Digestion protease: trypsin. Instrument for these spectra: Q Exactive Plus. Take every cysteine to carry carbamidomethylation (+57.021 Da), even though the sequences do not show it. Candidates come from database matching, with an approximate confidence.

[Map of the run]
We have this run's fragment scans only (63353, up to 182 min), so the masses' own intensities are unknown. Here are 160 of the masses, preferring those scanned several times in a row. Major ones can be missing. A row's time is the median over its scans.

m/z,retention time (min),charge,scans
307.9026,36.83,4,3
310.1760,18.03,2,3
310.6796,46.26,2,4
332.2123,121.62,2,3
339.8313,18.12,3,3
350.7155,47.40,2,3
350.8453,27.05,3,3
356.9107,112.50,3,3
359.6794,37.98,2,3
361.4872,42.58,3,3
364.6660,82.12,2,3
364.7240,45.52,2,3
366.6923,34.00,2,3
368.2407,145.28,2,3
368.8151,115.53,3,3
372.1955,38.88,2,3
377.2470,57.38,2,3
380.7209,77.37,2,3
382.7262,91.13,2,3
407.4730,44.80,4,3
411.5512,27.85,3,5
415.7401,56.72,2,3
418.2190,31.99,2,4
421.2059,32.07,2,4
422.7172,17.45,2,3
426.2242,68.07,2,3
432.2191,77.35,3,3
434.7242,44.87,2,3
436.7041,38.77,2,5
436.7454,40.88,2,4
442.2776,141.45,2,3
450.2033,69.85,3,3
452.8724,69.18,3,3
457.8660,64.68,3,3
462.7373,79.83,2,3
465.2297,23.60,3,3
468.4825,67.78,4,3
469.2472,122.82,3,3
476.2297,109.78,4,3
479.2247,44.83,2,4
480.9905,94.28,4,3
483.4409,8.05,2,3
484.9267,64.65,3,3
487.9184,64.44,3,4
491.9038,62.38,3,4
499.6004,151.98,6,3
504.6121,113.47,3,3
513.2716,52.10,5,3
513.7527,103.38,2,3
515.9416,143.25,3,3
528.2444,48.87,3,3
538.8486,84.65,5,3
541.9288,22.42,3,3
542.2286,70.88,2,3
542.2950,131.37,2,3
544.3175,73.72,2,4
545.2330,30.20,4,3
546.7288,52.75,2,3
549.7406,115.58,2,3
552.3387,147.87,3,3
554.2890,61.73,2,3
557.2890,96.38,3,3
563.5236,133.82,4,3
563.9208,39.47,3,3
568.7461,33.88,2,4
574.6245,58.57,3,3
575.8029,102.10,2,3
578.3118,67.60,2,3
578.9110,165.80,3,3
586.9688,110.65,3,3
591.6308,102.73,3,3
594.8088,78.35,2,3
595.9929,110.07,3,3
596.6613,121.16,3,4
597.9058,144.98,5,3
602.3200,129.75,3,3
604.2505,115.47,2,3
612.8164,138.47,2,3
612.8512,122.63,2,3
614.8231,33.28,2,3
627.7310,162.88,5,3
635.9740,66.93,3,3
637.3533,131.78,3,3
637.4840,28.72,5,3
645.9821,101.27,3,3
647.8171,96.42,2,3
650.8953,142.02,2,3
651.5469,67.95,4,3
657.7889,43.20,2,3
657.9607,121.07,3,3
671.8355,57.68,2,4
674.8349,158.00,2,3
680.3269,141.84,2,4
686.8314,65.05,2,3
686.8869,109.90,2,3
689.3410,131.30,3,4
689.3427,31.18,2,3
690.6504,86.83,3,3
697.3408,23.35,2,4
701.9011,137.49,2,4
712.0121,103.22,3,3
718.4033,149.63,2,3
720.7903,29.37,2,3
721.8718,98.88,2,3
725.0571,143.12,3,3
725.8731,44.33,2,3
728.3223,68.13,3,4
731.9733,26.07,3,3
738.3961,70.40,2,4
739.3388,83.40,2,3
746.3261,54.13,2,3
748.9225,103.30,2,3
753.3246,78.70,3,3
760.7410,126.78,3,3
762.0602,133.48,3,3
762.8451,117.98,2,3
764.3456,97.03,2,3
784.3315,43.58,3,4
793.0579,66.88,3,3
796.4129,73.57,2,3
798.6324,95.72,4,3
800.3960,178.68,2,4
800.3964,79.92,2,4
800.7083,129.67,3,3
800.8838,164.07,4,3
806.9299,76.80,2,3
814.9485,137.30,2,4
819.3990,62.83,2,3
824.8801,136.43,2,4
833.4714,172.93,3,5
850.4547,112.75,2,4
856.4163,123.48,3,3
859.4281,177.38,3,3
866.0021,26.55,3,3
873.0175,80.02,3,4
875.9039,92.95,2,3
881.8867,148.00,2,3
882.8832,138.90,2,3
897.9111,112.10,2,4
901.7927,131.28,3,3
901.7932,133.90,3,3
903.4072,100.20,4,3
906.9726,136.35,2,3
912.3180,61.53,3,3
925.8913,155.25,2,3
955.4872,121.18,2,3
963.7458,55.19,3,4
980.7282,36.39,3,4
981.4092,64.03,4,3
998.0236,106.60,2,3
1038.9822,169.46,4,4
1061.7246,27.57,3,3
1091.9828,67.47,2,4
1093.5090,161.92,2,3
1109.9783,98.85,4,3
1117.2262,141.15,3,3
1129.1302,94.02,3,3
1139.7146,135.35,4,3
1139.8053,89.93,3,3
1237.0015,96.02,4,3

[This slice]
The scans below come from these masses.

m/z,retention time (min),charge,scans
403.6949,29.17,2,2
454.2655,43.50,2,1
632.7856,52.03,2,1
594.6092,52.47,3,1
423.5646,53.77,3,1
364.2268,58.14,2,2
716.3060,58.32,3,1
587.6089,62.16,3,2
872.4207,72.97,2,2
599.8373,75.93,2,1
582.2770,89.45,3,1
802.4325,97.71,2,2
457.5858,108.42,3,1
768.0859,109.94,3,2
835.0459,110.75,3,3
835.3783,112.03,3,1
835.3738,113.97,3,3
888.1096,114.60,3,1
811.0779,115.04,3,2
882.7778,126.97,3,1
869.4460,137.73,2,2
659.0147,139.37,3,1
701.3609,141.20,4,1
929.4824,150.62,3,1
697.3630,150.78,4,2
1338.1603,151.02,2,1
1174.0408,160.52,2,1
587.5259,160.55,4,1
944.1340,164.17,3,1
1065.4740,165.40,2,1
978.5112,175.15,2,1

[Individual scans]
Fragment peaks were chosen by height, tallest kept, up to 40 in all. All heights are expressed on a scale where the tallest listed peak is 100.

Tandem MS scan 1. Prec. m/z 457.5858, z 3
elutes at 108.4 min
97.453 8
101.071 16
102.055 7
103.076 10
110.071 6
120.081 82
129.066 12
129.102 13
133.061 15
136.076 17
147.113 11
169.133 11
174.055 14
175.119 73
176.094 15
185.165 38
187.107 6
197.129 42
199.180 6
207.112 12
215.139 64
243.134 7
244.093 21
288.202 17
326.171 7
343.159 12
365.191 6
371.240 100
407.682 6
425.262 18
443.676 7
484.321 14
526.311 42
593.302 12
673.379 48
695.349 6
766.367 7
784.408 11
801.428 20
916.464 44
Fragment matches:
101.07,imm(Q)
102.06,a1
110.07,imm(H)
120.08,imm(F)
175.12,y1
215.14,a2
243.13,b2
244.09,int(DQ)
288.20,y2
343.16,int(VDQ)
425.26,y3
526.31,y4
673.38,y5
784.41,y6-NH3
916.46,y7
Candidates: {"EIIVDQFTHLR": "99%"}

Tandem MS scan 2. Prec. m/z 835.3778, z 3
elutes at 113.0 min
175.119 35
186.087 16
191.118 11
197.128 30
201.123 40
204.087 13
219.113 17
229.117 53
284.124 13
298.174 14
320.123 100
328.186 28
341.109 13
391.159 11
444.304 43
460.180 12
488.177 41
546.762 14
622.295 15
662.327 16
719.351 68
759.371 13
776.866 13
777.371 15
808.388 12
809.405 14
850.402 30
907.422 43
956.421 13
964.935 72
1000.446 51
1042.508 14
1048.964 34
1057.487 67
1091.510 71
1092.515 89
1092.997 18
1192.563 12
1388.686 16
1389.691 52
Fragment matches:
175.12,y1
186.09,int(AN)
191.12,int(FA-CO)
201.12,int(DL-CO)
219.11,int(FA)
229.12,int(DL)
320.12,b3
391.16,b4
444.30,y3
488.18,b5-NH3
662.33,y11++
719.35,y12++
776.87,y13++
777.37,y13++ M+1
850.40,y14++
907.42,y15++
956.42,y16-NH3++
964.94,y16++
1000.45,y17++
1042.51,y9-NH3
1048.96,y18-NH3++
1057.49,y18++
1093.00,y19++
Candidates: {"GDFANAN[Deamidated]NFDNTYGQVSEDLRR": "95%"}

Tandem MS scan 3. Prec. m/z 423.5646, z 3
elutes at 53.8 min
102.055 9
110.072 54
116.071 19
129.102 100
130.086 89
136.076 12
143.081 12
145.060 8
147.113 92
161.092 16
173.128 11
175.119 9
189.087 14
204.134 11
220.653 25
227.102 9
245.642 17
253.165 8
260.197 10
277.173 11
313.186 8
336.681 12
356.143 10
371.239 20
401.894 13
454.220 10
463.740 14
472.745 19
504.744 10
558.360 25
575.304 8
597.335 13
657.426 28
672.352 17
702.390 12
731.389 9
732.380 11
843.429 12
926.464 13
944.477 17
Fragment matches:
102.06,imm(E)
129.10,y1-H2O
130.09,y1-NH3
147.11,y1
204.13,y2
253.17,b2-NH3
336.68,y6++
356.14,int(EPE)
371.24,b3
575.30,y5
597.34,b5
672.35,y6
Candidates: {"LRTPEPEEIGK": "99%"}

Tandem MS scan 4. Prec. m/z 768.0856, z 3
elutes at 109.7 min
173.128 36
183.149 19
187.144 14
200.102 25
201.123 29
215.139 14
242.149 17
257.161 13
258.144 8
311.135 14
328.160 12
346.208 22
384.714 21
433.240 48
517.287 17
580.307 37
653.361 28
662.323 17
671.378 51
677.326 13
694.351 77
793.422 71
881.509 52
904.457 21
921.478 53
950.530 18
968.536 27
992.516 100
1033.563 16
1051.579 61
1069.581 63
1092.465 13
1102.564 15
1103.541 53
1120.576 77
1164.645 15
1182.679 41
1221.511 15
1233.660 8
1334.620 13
Fragment matches:
173.13,int(IS-CO)
187.14,int(TI-CO)
200.10,int(QA)
201.12,int(IS)
215.14,int(TI)
242.15,b5++
257.16,y2-H2O
258.14,y2-NH3
328.16,int(QAQ)
346.21,y3
384.71,b8++
433.24,y4
580.31,y5
653.36,b7-H2O
671.38,b7
677.33,y6-NH3
694.35,y6
793.42,y7
881.51,b9
904.46,y8-NH3
921.48,y8
950.53,b10-H2O
968.54,b10
992.52,y9
1051.58,b11-H2O
1069.58,b11
1102.56,y10-H2O
1103.54,y10-NH3
1120.58,y10
1164.65,b12-H2O
1182.68,b12
1233.66,y11
Candidates: {"KPIGSTSPISTIQAQVNFSAQK": "99%"}

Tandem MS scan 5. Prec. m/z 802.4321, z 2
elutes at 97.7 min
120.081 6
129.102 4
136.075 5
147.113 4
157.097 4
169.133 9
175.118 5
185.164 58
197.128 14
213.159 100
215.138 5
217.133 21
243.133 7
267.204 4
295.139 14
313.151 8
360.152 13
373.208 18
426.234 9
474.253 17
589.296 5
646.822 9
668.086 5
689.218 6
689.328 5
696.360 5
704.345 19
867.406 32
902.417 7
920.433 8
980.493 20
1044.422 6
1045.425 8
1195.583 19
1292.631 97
Fragment matches:
129.10,y1-H2O
136.08,imm(Y)
147.11,y1
169.13,int(VP-CO)
185.16,a2
197.13,int(VP)
213.16,b2
295.14,int(PSQ-H2O)
313.15,int(PSQ)
373.21,y3
426.23,int(PSQL)
474.25,y4
589.30,int(PSQLY)
646.82,y11++
696.36,y12++
704.35,y6
867.41,y7
980.49,y8
1195.58,y10
1292.63,y11
Candidates: {"VLVPSQLYTETPEK": "99%"}

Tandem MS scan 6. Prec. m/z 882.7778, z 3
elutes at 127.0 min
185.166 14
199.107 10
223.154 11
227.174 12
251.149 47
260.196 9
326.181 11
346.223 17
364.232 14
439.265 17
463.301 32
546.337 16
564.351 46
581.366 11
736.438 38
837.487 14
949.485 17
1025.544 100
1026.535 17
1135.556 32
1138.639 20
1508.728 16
Fragment matches:
199.11,int(TP)
223.15,a2
227.17,int(LI)
251.15,b2
326.18,y3
346.22,b3-H2O
364.23,b3
439.27,y4
463.30,b4
546.34,b5-H2O
564.35,b5
581.37,int(PTVIAV)
736.44,y7
837.49,y8
949.49,b9
1025.54,y10
1135.56,b11
1138.64,y11
1508.73,b14
Candidates: {"HLIVTPAGCGEQNMIGMTPTVIAVH": "99%"}

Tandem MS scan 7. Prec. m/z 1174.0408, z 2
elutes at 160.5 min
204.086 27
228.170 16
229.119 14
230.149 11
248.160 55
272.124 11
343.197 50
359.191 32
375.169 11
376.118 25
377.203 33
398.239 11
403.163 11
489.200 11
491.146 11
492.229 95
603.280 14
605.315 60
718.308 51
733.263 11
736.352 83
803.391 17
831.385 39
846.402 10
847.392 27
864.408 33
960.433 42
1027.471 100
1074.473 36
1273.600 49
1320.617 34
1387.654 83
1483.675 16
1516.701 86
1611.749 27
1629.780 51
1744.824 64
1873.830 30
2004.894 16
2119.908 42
Fragment matches:
228.17,b2
229.12,int(DL)
230.15,y2-H2O
248.16,y2
343.20,b3
359.19,y3-H2O
375.17,int(KDM)
376.12,int(DME)
377.20,y3
489.20,int(MEDL)
491.15,int(DMED)
492.23,y4
603.28,b5
605.32,y5
718.31,b6
736.35,y6
803.39,a7
831.39,b7
846.40,y7-H2O
847.39,y7-NH3
864.41,y7
960.43,b8
1027.47,y8
1074.47,b9
1273.60,y10
1320.62,b11
1387.65,y11
1483.68,b12
1516.70,y12
1611.75,b13
1629.78,y13
1744.82,y14
1873.83,y15
2004.89,y16
2119.91,y17
Candidates: {"VKDMEDLENVFYQMIDETK": "99%"}

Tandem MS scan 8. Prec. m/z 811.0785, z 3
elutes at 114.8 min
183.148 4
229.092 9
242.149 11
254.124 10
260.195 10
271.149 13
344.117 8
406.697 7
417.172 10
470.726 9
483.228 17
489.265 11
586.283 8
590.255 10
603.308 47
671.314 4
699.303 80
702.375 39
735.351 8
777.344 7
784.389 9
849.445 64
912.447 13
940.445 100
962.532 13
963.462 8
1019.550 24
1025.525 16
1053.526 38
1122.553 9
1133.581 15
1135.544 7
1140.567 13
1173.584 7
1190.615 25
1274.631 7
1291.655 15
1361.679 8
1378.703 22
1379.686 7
Fragment matches:
229.09,int(NN)
242.15,int(LQ)
254.12,b2-NH3
260.20,y2
271.15,b2
344.12,int(NND)
406.70,b7++
470.73,b8++
483.23,b4
489.27,y4
586.28,y5-NH3
603.31,y5
699.30,b6
702.38,y6
735.35,b14++
849.45,y7
912.45,a8
940.45,b8
962.53,y8
963.46,b18-NH3++
1019.55,y9
1053.53,b9
1122.55,b10-H2O
1133.58,y10
1140.57,b10
1173.58,y11-NH3
1190.62,y11
1274.63,y12-NH3
1291.66,y12
1361.68,y13-NH3
1378.70,y13
Candidates: {"NRPDSELQLSTGNGLFVNNDLK": "99%"}

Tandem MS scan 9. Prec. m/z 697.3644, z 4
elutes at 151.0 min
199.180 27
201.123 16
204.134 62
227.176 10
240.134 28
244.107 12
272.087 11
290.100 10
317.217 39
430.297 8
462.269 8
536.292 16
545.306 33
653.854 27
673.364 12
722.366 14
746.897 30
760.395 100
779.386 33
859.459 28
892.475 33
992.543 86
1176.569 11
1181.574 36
Fragment matches:
199.18,int(II-CO)
201.12,int(LS)
204.13,y2
227.18,int(II)
244.11,int(WG)
272.09,int(SSD-H2O)
290.10,int(SSD)
317.22,y3
430.30,y4
536.29,b4
653.85,y12++
722.37,b5
746.90,y13++
779.39,b6
892.48,b7
992.54,y9
1181.57,b10
Candidates: {"KYLMWGLSSDLWGEKPNTSYIIGK": "90%"}

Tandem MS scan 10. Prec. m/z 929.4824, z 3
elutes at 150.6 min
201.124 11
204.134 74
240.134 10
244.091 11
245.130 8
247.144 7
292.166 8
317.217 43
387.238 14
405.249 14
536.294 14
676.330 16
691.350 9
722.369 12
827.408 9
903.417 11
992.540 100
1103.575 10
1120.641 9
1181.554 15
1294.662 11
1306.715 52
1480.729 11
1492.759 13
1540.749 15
The same neutral mass as scan 9, in a different charge state and at about the same time. Shared peaks include scan 9's b4, b5, b10, y2, y3 and y9.
Fragment matches:
201.12,int(LS)
204.13,y2
245.13,int(LM)
292.17,b2
317.22,y3
387.24,b3-H2O
405.25,b3
536.29,b4
676.33,int(PNTSYI)
722.37,b5
992.54,y9
1120.64,y10
1181.55,b10
1294.66,b11
1306.72,y12
1480.73,b12
1492.76,y13
Candidates: {"KYLMWGLSSDLWGEKPNTSYIIGK": "90%"}

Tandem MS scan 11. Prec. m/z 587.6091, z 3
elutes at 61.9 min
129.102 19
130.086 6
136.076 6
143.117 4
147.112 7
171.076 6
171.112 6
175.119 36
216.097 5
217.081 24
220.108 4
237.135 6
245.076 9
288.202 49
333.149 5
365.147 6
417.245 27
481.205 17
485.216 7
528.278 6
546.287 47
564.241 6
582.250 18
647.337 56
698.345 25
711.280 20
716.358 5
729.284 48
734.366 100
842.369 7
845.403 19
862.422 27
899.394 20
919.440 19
Fragment matches:
143.12,int(LG-CO)
171.11,int(LG)
175.12,y1
216.10,int(QS)
217.08,a2
237.14,int(VH)
245.08,b2
288.20,y2
365.15,b6++
417.25,y3
481.21,b4
485.22,int(VHTM[Oxidation])
528.28,y4-H2O
546.29,y4
564.24,b5-H2O
582.25,b5
647.34,y5
711.28,b6-H2O
716.36,y6-H2O
729.28,b6
734.37,y6
842.37,b7
845.40,y7-NH3
862.42,y7
899.39,b8
919.44,y8
Candidates: {"N[Deamidated]EVHTM[Oxidation]LGQSTEEIR": "99%"}

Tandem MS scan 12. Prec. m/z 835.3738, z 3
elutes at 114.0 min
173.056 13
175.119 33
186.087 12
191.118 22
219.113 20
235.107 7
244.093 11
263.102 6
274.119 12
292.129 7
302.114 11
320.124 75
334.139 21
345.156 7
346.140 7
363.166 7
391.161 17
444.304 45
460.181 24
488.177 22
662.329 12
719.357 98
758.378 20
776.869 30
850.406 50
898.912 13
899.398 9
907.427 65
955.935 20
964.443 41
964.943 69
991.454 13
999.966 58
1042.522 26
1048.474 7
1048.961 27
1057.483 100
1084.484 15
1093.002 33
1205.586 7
Same precursor as scan 2. A modification may sit on another residue here, which would move the fragments between the two sites. Shared peaks include scan 2's y3, y11++, y12++, y13++, y14++, y15++, y18++ and y19++.
Fragment matches:
173.06,b2
175.12,y1
186.09,int(AN)
191.12,int(FA-CO)
219.11,int(FA)
235.11,int(DF-CO)
263.10,int(DF)
292.13,a3
302.11,b3-H2O
320.12,b3
334.14,int(DFA)
363.17,a4
391.16,b4
444.30,y3
488.18,b5-H2O
662.33,y11++
719.36,y12++
758.38,y6-NH3
776.87,y13++
850.41,y14++
898.91,y15-NH3++
907.43,y15++
955.94,y16-NH3++
964.44,y16++
964.94,y16++ M+1
991.45,y17-NH3++
999.97,y17++
1042.52,y9-NH3
1048.47,y18-H2O++
1048.96,y18-NH3++
1057.48,y18++
1084.48,y19-NH3++
1093.00,y19++
1205.59,y10-NH3
Candidates: {"GDFAN[Deamidated]ANNFDNTYGQVSEDLRR": "90%", "GDFANAN[Deamidated]NFDNTYGQVSEDLRR": "10%"}

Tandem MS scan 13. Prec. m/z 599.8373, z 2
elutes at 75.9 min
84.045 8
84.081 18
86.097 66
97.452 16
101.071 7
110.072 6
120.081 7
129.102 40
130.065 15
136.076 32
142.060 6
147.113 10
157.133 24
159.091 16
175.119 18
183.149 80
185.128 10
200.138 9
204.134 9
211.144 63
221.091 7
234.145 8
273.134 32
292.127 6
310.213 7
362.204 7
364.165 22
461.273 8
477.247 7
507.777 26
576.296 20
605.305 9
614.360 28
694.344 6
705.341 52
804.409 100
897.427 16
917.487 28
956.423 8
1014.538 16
Fragment matches:
84.05,imm(E-H2O)
84.08,imm(K-NH3)
86.10,imm(L/I)
101.07,imm(Q)
129.10,y1-H2O
147.11,y1
157.13,a2
183.15,int(PL-CO)
185.13,b2
211.14,int(PL)
234.15,y2
310.21,int(PLV)
362.20,y3
461.27,y4
507.78,y9++
576.30,y5
705.34,y6
804.41,y7
917.49,y8
1014.54,y9
Candidates: {"LAPLVEDVQSK": "99%"}

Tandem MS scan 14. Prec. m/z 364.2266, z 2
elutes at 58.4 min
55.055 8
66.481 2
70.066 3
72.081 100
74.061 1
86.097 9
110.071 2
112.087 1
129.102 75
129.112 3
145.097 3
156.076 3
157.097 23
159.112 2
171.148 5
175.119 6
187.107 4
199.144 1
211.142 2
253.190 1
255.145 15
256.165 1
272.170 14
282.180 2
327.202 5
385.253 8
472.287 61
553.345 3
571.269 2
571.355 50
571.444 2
Fragment matches:
70.07,imm(P)
72.08,imm(V)
86.10,imm(L/I)
112.09,imm(R-NH3)
129.10,a2
129.11,imm(R)
157.10,b2
159.11,int(VS-CO)
171.15,int(VV-CO)
175.12,y1
187.11,int(VS)
199.14,int(VV)
211.14,int(IP)
255.15,y2-NH3
256.17,b3
272.17,y2
327.20,y6-NH3++
385.25,y3
472.29,y4
571.36,y5
Candidates: {"GVVSIPR": "99%"}

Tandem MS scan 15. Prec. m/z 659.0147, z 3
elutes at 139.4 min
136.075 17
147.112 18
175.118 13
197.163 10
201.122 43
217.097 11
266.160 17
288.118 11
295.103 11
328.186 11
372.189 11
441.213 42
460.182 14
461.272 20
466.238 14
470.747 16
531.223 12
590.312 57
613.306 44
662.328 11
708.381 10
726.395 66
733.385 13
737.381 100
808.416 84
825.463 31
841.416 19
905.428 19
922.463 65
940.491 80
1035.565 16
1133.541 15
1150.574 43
Fragment matches:
147.11,y1
201.12,int(SI)
266.16,b2
328.19,int(LVD)
461.27,y4
466.24,b4
470.75,b8++
590.31,y5
613.31,b5
708.38,b6-H2O
726.40,b6
737.38,y6
808.42,y7
825.46,b7
905.43,y8-NH3
922.46,y8
940.49,b8
1133.54,y10-NH3
1150.57,y10
Candidates: {"KHEAFLVDLNAFENSIK": "99%"}

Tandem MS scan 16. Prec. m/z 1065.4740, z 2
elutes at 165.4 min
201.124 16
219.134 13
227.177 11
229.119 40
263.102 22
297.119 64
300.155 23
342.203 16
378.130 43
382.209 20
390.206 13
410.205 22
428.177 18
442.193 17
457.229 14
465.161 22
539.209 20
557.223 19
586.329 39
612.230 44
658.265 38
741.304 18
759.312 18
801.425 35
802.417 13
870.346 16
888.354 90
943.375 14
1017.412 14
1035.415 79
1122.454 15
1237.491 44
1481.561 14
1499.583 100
Fragment matches:
201.12,y2-H2O
219.13,y2
227.18,int(LL)
229.12,int(DL)
263.10,int(DF)
300.16,int(LDA)
342.20,int(DLL)
378.13,int(DFD)
428.18,b4
442.19,int(PNTE)
457.23,int(DLLD)
465.16,int(SDFD)
539.21,b5-H2O
557.22,b5
658.27,b6
741.30,b7-H2O
759.31,b7
870.35,b8-H2O
888.35,b8
1017.41,b9-H2O
1035.42,b9
1122.45,b10
1237.49,b11
1481.56,b13-H2O
1499.58,b13
Candidates: {"DPNTETTEFSDFDLLDALS": "99%"}

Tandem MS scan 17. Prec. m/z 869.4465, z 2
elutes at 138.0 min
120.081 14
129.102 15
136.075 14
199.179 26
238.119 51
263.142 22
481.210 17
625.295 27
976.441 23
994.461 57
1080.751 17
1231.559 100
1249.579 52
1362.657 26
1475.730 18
Fragment matches:
263.14,y2
481.21,b5
625.30,b13++
976.44,b10-H2O
994.46,b10
1231.56,b13-H2O
1249.58,b13
1362.66,b14
1475.73,b15
Candidates: {"AQGSHPELSSPASILIM": "90%"}

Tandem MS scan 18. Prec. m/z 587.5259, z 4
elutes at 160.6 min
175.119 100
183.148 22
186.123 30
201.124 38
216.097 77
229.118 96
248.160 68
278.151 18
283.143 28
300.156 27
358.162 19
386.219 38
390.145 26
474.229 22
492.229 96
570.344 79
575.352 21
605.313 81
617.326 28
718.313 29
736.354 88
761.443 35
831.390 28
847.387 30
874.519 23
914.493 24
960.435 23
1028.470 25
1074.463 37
Same neutral mass as scan 7, at another charge and at about the same time. Shared peaks include scan 7's b6, b7, b8, y2, y4, y5 and y6.
Fragment matches:
201.12,int(DL-CO)
229.12,int(DL)
248.16,y2
358.16,int(EDL)
492.23,y4
605.31,y5
718.31,b6
736.35,y6
831.39,b7
847.39,y7-NH3
960.44,b8
Candidates: {"VKDMEDLENVFYQMIDETK": "99%"}

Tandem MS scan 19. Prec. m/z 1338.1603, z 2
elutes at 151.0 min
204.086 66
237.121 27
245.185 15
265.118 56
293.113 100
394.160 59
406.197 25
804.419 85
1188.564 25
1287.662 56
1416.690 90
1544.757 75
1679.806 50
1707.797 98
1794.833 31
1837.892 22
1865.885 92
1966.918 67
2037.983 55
Fragment matches:
245.19,y2
265.12,a2
293.11,b2
394.16,int(TYE)
406.20,b3
804.42,b6
1287.66,b11
1416.69,b12
1544.76,b13
1707.80,b14
1794.83,b15
1837.89,a16
1865.89,b16
1966.92,b17
2037.98,b18
Candidates: {"YELELRPTGEVEQYSATATYELL": "99%"}

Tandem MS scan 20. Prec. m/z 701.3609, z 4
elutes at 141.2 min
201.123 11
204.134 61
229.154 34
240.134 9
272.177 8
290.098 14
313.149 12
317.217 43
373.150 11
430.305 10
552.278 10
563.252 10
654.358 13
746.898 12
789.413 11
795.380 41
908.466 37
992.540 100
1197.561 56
Compared with scan 9, this peptide measures about 15.99 Da heavier. The peaks in common include scan 9's y2, y3, y4, y9 and y13++. Shifted by that mass: that scan's b4 to 552.28, b6 to 795.38, b7 to 908.47, b10 to 1197.56.
Fragment matches:
201.12,int(LS)
204.13,y2
290.10,int(SSD)
313.15,int(PNT)
317.22,y3
373.15,int(WGE)
430.31,y4
552.28,b4
746.90,y13++
795.38,b6
908.47,b7
992.54,y9
1197.56,b10
Candidates: {"KYLM[Oxidation]WGLSSDLWGEKPNTSYIIGK": "90%"}

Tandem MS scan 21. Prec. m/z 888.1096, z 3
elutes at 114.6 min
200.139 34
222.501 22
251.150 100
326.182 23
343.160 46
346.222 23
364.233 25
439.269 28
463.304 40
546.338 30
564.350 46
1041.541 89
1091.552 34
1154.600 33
Compared with scan 6, this peptide measures about 16.00 Da heavier. The peaks in common include that scan's b2, b3, b4, b5, y3 and y4. Moved by the same mass: that scan's y10 to 1041.54.
Fragment matches:
251.15,b2
326.18,y3
346.22,b3-H2O
364.23,b3
439.27,y4
463.30,b4
546.34,b5-H2O
564.35,b5
1041.54,y10
Candidates: {"HLIVTPAGCGEQNMIGM[Oxidation]TPTVIAVH": "85%"}

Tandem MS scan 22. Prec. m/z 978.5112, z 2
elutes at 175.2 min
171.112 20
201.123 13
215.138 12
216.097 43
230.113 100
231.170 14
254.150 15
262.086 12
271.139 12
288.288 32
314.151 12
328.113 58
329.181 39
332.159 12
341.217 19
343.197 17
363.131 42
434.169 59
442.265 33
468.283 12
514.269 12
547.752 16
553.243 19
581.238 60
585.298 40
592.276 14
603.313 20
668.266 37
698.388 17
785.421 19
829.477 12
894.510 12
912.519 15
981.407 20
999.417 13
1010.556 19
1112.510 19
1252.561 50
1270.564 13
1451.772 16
Fragment matches:
216.10,b2
231.17,y2
314.15,int(FSP-H2O)
329.18,int(TQV)
332.16,int(FSP)
341.22,y3-H2O
343.20,int(LTQ)
363.13,b3
434.17,b4
442.27,y4-H2O
553.24,a5
581.24,b5
603.31,int(PFSIAS)
668.27,b6
981.41,b9-H2O
999.42,b9
1112.51,b10
1252.56,b12-H2O
1270.56,b12
Candidates: {"TNM[Oxidation]AFSPFSIASLLTQVL": "99%"}

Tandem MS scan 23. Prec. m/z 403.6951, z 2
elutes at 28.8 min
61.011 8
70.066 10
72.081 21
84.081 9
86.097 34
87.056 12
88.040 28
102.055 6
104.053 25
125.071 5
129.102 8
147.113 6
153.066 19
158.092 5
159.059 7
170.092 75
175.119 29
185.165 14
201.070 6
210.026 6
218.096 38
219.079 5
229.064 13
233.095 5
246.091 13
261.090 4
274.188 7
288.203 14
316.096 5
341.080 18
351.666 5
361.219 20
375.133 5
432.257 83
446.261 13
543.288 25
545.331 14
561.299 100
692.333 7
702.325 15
Fragment matches:
72.08,imm(V)
87.06,a1
102.06,imm(E)
104.05,imm(M)
158.09,y1-NH3
175.12,y1
218.10,a2
229.06,b2-NH3
233.10,int(ME-CO)
246.09,b2
261.09,int(ME)
274.19,y2
361.22,y3
375.13,b3
432.26,y4
543.29,y5-H2O
561.30,y5
692.33,y6
Candidates: {"NMEASVR": "99%"}

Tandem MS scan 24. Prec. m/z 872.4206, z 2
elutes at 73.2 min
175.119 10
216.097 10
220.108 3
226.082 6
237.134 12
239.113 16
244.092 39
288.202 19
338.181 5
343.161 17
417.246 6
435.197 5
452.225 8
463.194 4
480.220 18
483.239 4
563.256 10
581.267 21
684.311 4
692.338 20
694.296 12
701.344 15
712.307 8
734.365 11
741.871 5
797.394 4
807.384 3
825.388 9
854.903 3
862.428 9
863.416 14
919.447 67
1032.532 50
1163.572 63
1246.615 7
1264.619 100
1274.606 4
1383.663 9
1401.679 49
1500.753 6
Relative to scan 11, the neutral mass is about 16.98 Da lighter. Recurring here: that scan's y1, y2, y3, y6, y7 and y8. Moved by the same mass: that scan's b6 to 712.31, b7 to 825.39.
Fragment matches:
175.12,y1
216.10,a2
226.08,b2-H2O
237.13,int(VH)
239.11,int(HT)
244.09,b2
288.20,y2
338.18,int(VHT)
343.16,b3
417.25,y3
452.23,a4
463.19,b4-NH3
480.22,b4
483.24,int(HTML)
563.26,b5-H2O
581.27,b5
684.31,a6
692.34,y12-H2O++
694.30,b6-H2O
701.34,y12++
712.31,b6
734.37,y6
741.87,y13-H2O++
797.39,a7
807.38,b7-H2O
825.39,b7
862.43,y7
863.42,parent-H2O++
919.45,y8
1032.53,y9
1163.57,y10
1246.62,y11-H2O
1264.62,y11
1383.66,y12-H2O
1401.68,y12
1500.75,y13
Candidates: {"NEVHTMLGQSTEEIR": "99%"}

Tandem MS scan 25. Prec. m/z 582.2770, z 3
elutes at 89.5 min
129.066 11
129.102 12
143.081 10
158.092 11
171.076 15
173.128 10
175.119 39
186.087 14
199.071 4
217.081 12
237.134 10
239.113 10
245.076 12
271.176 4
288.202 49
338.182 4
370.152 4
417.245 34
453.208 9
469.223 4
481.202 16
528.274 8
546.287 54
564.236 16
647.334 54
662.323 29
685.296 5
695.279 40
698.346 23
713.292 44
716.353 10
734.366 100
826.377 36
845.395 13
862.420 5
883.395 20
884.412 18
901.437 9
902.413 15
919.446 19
Against scan 24, this peptide measures about 0.98 Da heavier. Recurring here: that scan's y1, y2, y3, y6, y7 and y8. Moved by the same mass: scan 24's b2 to 245.08, b4 to 481.20, b6 to 713.29, b7 to 826.38.
Fragment matches:
158.09,y1-NH3
175.12,y1
186.09,int(GQ)
217.08,a2
237.13,int(VH)
239.11,int(HT)
245.08,b2
271.18,y2-NH3
288.20,y2
338.18,int(VHT)
370.15,int(HTM)
417.25,y3
453.21,a4
469.22,int(VHTM)
481.20,b4
528.27,y4-H2O
546.29,y4
564.24,b5-H2O
647.33,y5
685.30,a6
695.28,b6-H2O
713.29,b6
716.35,y6-H2O
734.37,y6
826.38,b7
845.40,y7-NH3
862.42,y7
883.40,b8
901.44,y8-H2O
902.41,y8-NH3
919.45,y8
Candidates: {"N[Deamidated]EVHTMLGQSTEEIR": "98%"}

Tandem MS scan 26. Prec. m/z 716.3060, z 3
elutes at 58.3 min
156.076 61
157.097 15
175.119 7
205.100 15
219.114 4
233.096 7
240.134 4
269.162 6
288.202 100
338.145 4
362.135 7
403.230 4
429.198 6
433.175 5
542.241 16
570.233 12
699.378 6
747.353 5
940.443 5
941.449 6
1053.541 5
Fragment matches:
156.08,y1
205.10,a2
233.10,b2
269.16,y2
338.15,int(EAH)
362.14,b3
433.18,b4
542.24,a5
570.23,b5
747.35,y6
Candidates: {"TMEAHPYSTMHNSNNYLH": "90%"}

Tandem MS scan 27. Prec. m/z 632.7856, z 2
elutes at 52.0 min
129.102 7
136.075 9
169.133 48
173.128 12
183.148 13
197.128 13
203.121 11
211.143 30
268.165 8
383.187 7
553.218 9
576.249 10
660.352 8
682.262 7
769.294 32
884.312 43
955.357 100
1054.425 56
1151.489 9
Fragment matches: -
Candidates: no peptide assigned

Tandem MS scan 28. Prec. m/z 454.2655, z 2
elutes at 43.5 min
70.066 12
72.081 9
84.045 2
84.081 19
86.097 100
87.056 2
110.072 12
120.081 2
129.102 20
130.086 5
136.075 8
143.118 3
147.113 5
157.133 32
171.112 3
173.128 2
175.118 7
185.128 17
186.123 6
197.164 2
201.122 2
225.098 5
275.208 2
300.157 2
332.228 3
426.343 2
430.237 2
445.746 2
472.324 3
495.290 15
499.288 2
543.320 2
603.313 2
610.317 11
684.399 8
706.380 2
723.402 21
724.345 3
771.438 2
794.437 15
Fragment matches:
84.08,imm(K-NH3)
86.10,imm(L/I)
129.10,y1-H2O
130.09,y1-NH3
136.08,imm(Y)
147.11,y1
157.13,a2
185.13,b2
186.12,int(GK)
275.21,y2
300.16,int(AID)
332.23,y3
495.29,y4
610.32,y5
706.38,y6-NH3
723.40,y6
794.44,y7
Candidates: {"LAIDYGKK": "99%"}

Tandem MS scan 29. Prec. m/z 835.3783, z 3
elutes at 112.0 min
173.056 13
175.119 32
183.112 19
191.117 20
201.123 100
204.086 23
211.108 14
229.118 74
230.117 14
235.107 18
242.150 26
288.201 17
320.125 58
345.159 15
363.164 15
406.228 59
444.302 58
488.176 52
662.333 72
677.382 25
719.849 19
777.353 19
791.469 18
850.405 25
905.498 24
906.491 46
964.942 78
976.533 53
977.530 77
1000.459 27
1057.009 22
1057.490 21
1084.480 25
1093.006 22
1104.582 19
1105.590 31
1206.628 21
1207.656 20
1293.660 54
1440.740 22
The same precursor as scan 2. A modification may sit on another residue here, which would move the fragments between the two sites. The peaks in common include that scan's b3, y1, y3, y11++, y16++, y17++, y18++ and y19++.
Fragment matches:
173.06,b2
175.12,y1
320.13,b3
444.30,y3
488.18,b5-NH3
662.33,y11++
719.85,y12++
777.35,y13++
964.94,y16++
1000.46,y17++
1057.49,y18++
1084.48,y19-NH3++
1093.01,y19++
Candidates: {"GDFANANNFDN[Deamidated]TYGQVSEDLRR": "80%"}

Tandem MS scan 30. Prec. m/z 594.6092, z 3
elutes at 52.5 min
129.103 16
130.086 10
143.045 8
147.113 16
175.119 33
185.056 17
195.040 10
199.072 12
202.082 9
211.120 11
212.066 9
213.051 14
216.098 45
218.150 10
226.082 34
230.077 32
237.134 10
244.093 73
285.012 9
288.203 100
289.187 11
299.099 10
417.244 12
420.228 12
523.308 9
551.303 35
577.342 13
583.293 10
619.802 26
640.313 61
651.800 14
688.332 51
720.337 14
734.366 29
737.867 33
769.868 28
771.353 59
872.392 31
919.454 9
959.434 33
Fragment matches: -
Candidates: no confident match

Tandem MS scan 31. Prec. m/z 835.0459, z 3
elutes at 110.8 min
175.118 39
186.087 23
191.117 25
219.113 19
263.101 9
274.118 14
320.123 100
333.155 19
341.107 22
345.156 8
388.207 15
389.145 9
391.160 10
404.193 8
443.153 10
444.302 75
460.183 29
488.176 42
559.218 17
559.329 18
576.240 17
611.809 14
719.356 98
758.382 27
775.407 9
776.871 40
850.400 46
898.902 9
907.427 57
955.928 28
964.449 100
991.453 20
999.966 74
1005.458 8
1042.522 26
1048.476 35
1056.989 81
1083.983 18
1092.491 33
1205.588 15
Against scan 12, the neutral mass is about 0.98 Da lighter. Shared peaks include scan 12's y1, y3, y12++, y13++, y14++, y15++, y16++ and y17++. Moved by the same mass, divided by the ion's charge: that scan's y18++ to 1056.99, y19++ to 1092.49.
Fragment matches:
175.12,y1
186.09,int(AN)
191.12,int(FA-CO)
219.11,int(FA)
263.10,int(DF)
320.12,b3
333.16,int(FAN)
388.21,y6++
391.16,b4
404.19,int(FANA)
444.30,y3
488.18,b5-NH3
559.22,b6-NH3
559.33,y4
576.24,b6
611.81,y10++
719.36,y12++
758.38,y6-NH3
775.41,y6
776.87,y13++
850.40,y14++
898.90,y15-NH3++
907.43,y15++
955.93,y16-NH3++
964.45,y16++
991.45,y17-NH3++
999.97,y17++
1042.52,y9-NH3
1048.48,y18-NH3++
1056.99,y18++
1083.98,y19-NH3++
1092.49,y19++
1205.59,y10-NH3
Candidates: {"GDFANANNFDNTYGQVSEDLRR": "99%"}

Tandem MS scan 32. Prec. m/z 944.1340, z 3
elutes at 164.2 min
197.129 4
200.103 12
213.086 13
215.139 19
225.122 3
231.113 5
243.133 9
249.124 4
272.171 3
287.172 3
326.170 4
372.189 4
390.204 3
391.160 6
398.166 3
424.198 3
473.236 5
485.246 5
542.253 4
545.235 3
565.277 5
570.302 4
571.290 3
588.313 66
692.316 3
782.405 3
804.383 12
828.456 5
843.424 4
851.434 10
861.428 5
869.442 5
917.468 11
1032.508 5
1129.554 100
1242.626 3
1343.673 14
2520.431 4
Fragment matches:
213.09,int(PD)
215.14,a2
225.12,b2-H2O
231.11,int(FT-H2O)
243.13,b2
249.12,int(FT)
326.17,int(IPD)
372.19,b3-H2O
390.20,b3
391.16,int(FQD)
473.24,b4-H2O
565.28,y10++
570.30,y5-H2O
571.29,y5-NH3
588.31,y5
804.38,y7
861.43,b8-H2O
917.47,y8
1032.51,y9
1129.55,y10
1242.63,y11
1343.67,y12
Candidates: {"EIFTSTSIFQDAFTIPDISEPGTWK": "90%"}

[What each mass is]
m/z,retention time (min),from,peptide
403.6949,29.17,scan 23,NMEASVR
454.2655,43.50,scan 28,LAIDYGKK
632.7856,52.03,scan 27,not assigned
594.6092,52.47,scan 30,not assigned
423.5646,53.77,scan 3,LRTPEPEEIGK
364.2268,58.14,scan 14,GVVSIPR
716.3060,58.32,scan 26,TMEAHPYSTMHNSNNYLH
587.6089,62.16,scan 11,N[Deamidated]EVHTM[Oxidation]LGQSTEEIR
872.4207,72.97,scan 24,NEVHTMLGQSTEEIR
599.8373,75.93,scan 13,LAPLVEDVQSK
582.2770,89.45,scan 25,N[Deamidated]EVHTMLGQSTEEIR
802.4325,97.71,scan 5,VLVPSQLYTETPEK
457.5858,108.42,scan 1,EIIVDQFTHLR
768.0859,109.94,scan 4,KPIGSTSPISTIQAQVNFSAQK
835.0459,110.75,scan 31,GDFANANNFDNTYGQVSEDLRR
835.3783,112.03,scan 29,GDFANANNFDN[Deamidated]TYGQVSEDLRR (uncertain)
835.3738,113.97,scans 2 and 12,GDFANAN[Deamidated]NFDNTYGQVSEDLRR
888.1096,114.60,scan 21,HLIVTPAGCGEQNMIGM[Oxidation]TPTVIAVH
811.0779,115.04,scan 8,NRPDSELQLSTGNGLFVNNDLK
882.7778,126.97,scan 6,HLIVTPAGCGEQNMIGMTPTVIAVH
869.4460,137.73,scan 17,AQGSHPELSSPASILIM
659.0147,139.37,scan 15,KHEAFLVDLNAFENSIK
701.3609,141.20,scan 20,KYLM[Oxidation]WGLSSDLWGEKPNTSYIIGK
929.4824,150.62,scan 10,KYLMWGLSSDLWGEKPNTSYIIGK
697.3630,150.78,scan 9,KYLMWGLSSDLWGEKPNTSYIIGK
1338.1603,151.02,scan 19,YELELRPTGEVEQYSATATYELL
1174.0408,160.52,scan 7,VKDMEDLENVFYQMIDETK
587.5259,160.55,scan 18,VKDMEDLENVFYQMIDETK
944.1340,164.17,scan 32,EIFTSTSIFQDAFTIPDISEPGTWK
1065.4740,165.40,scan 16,DPNTETTEFSDFDLLDALS
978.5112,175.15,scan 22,TNM[Oxidation]AFSPFSIASLLTQVL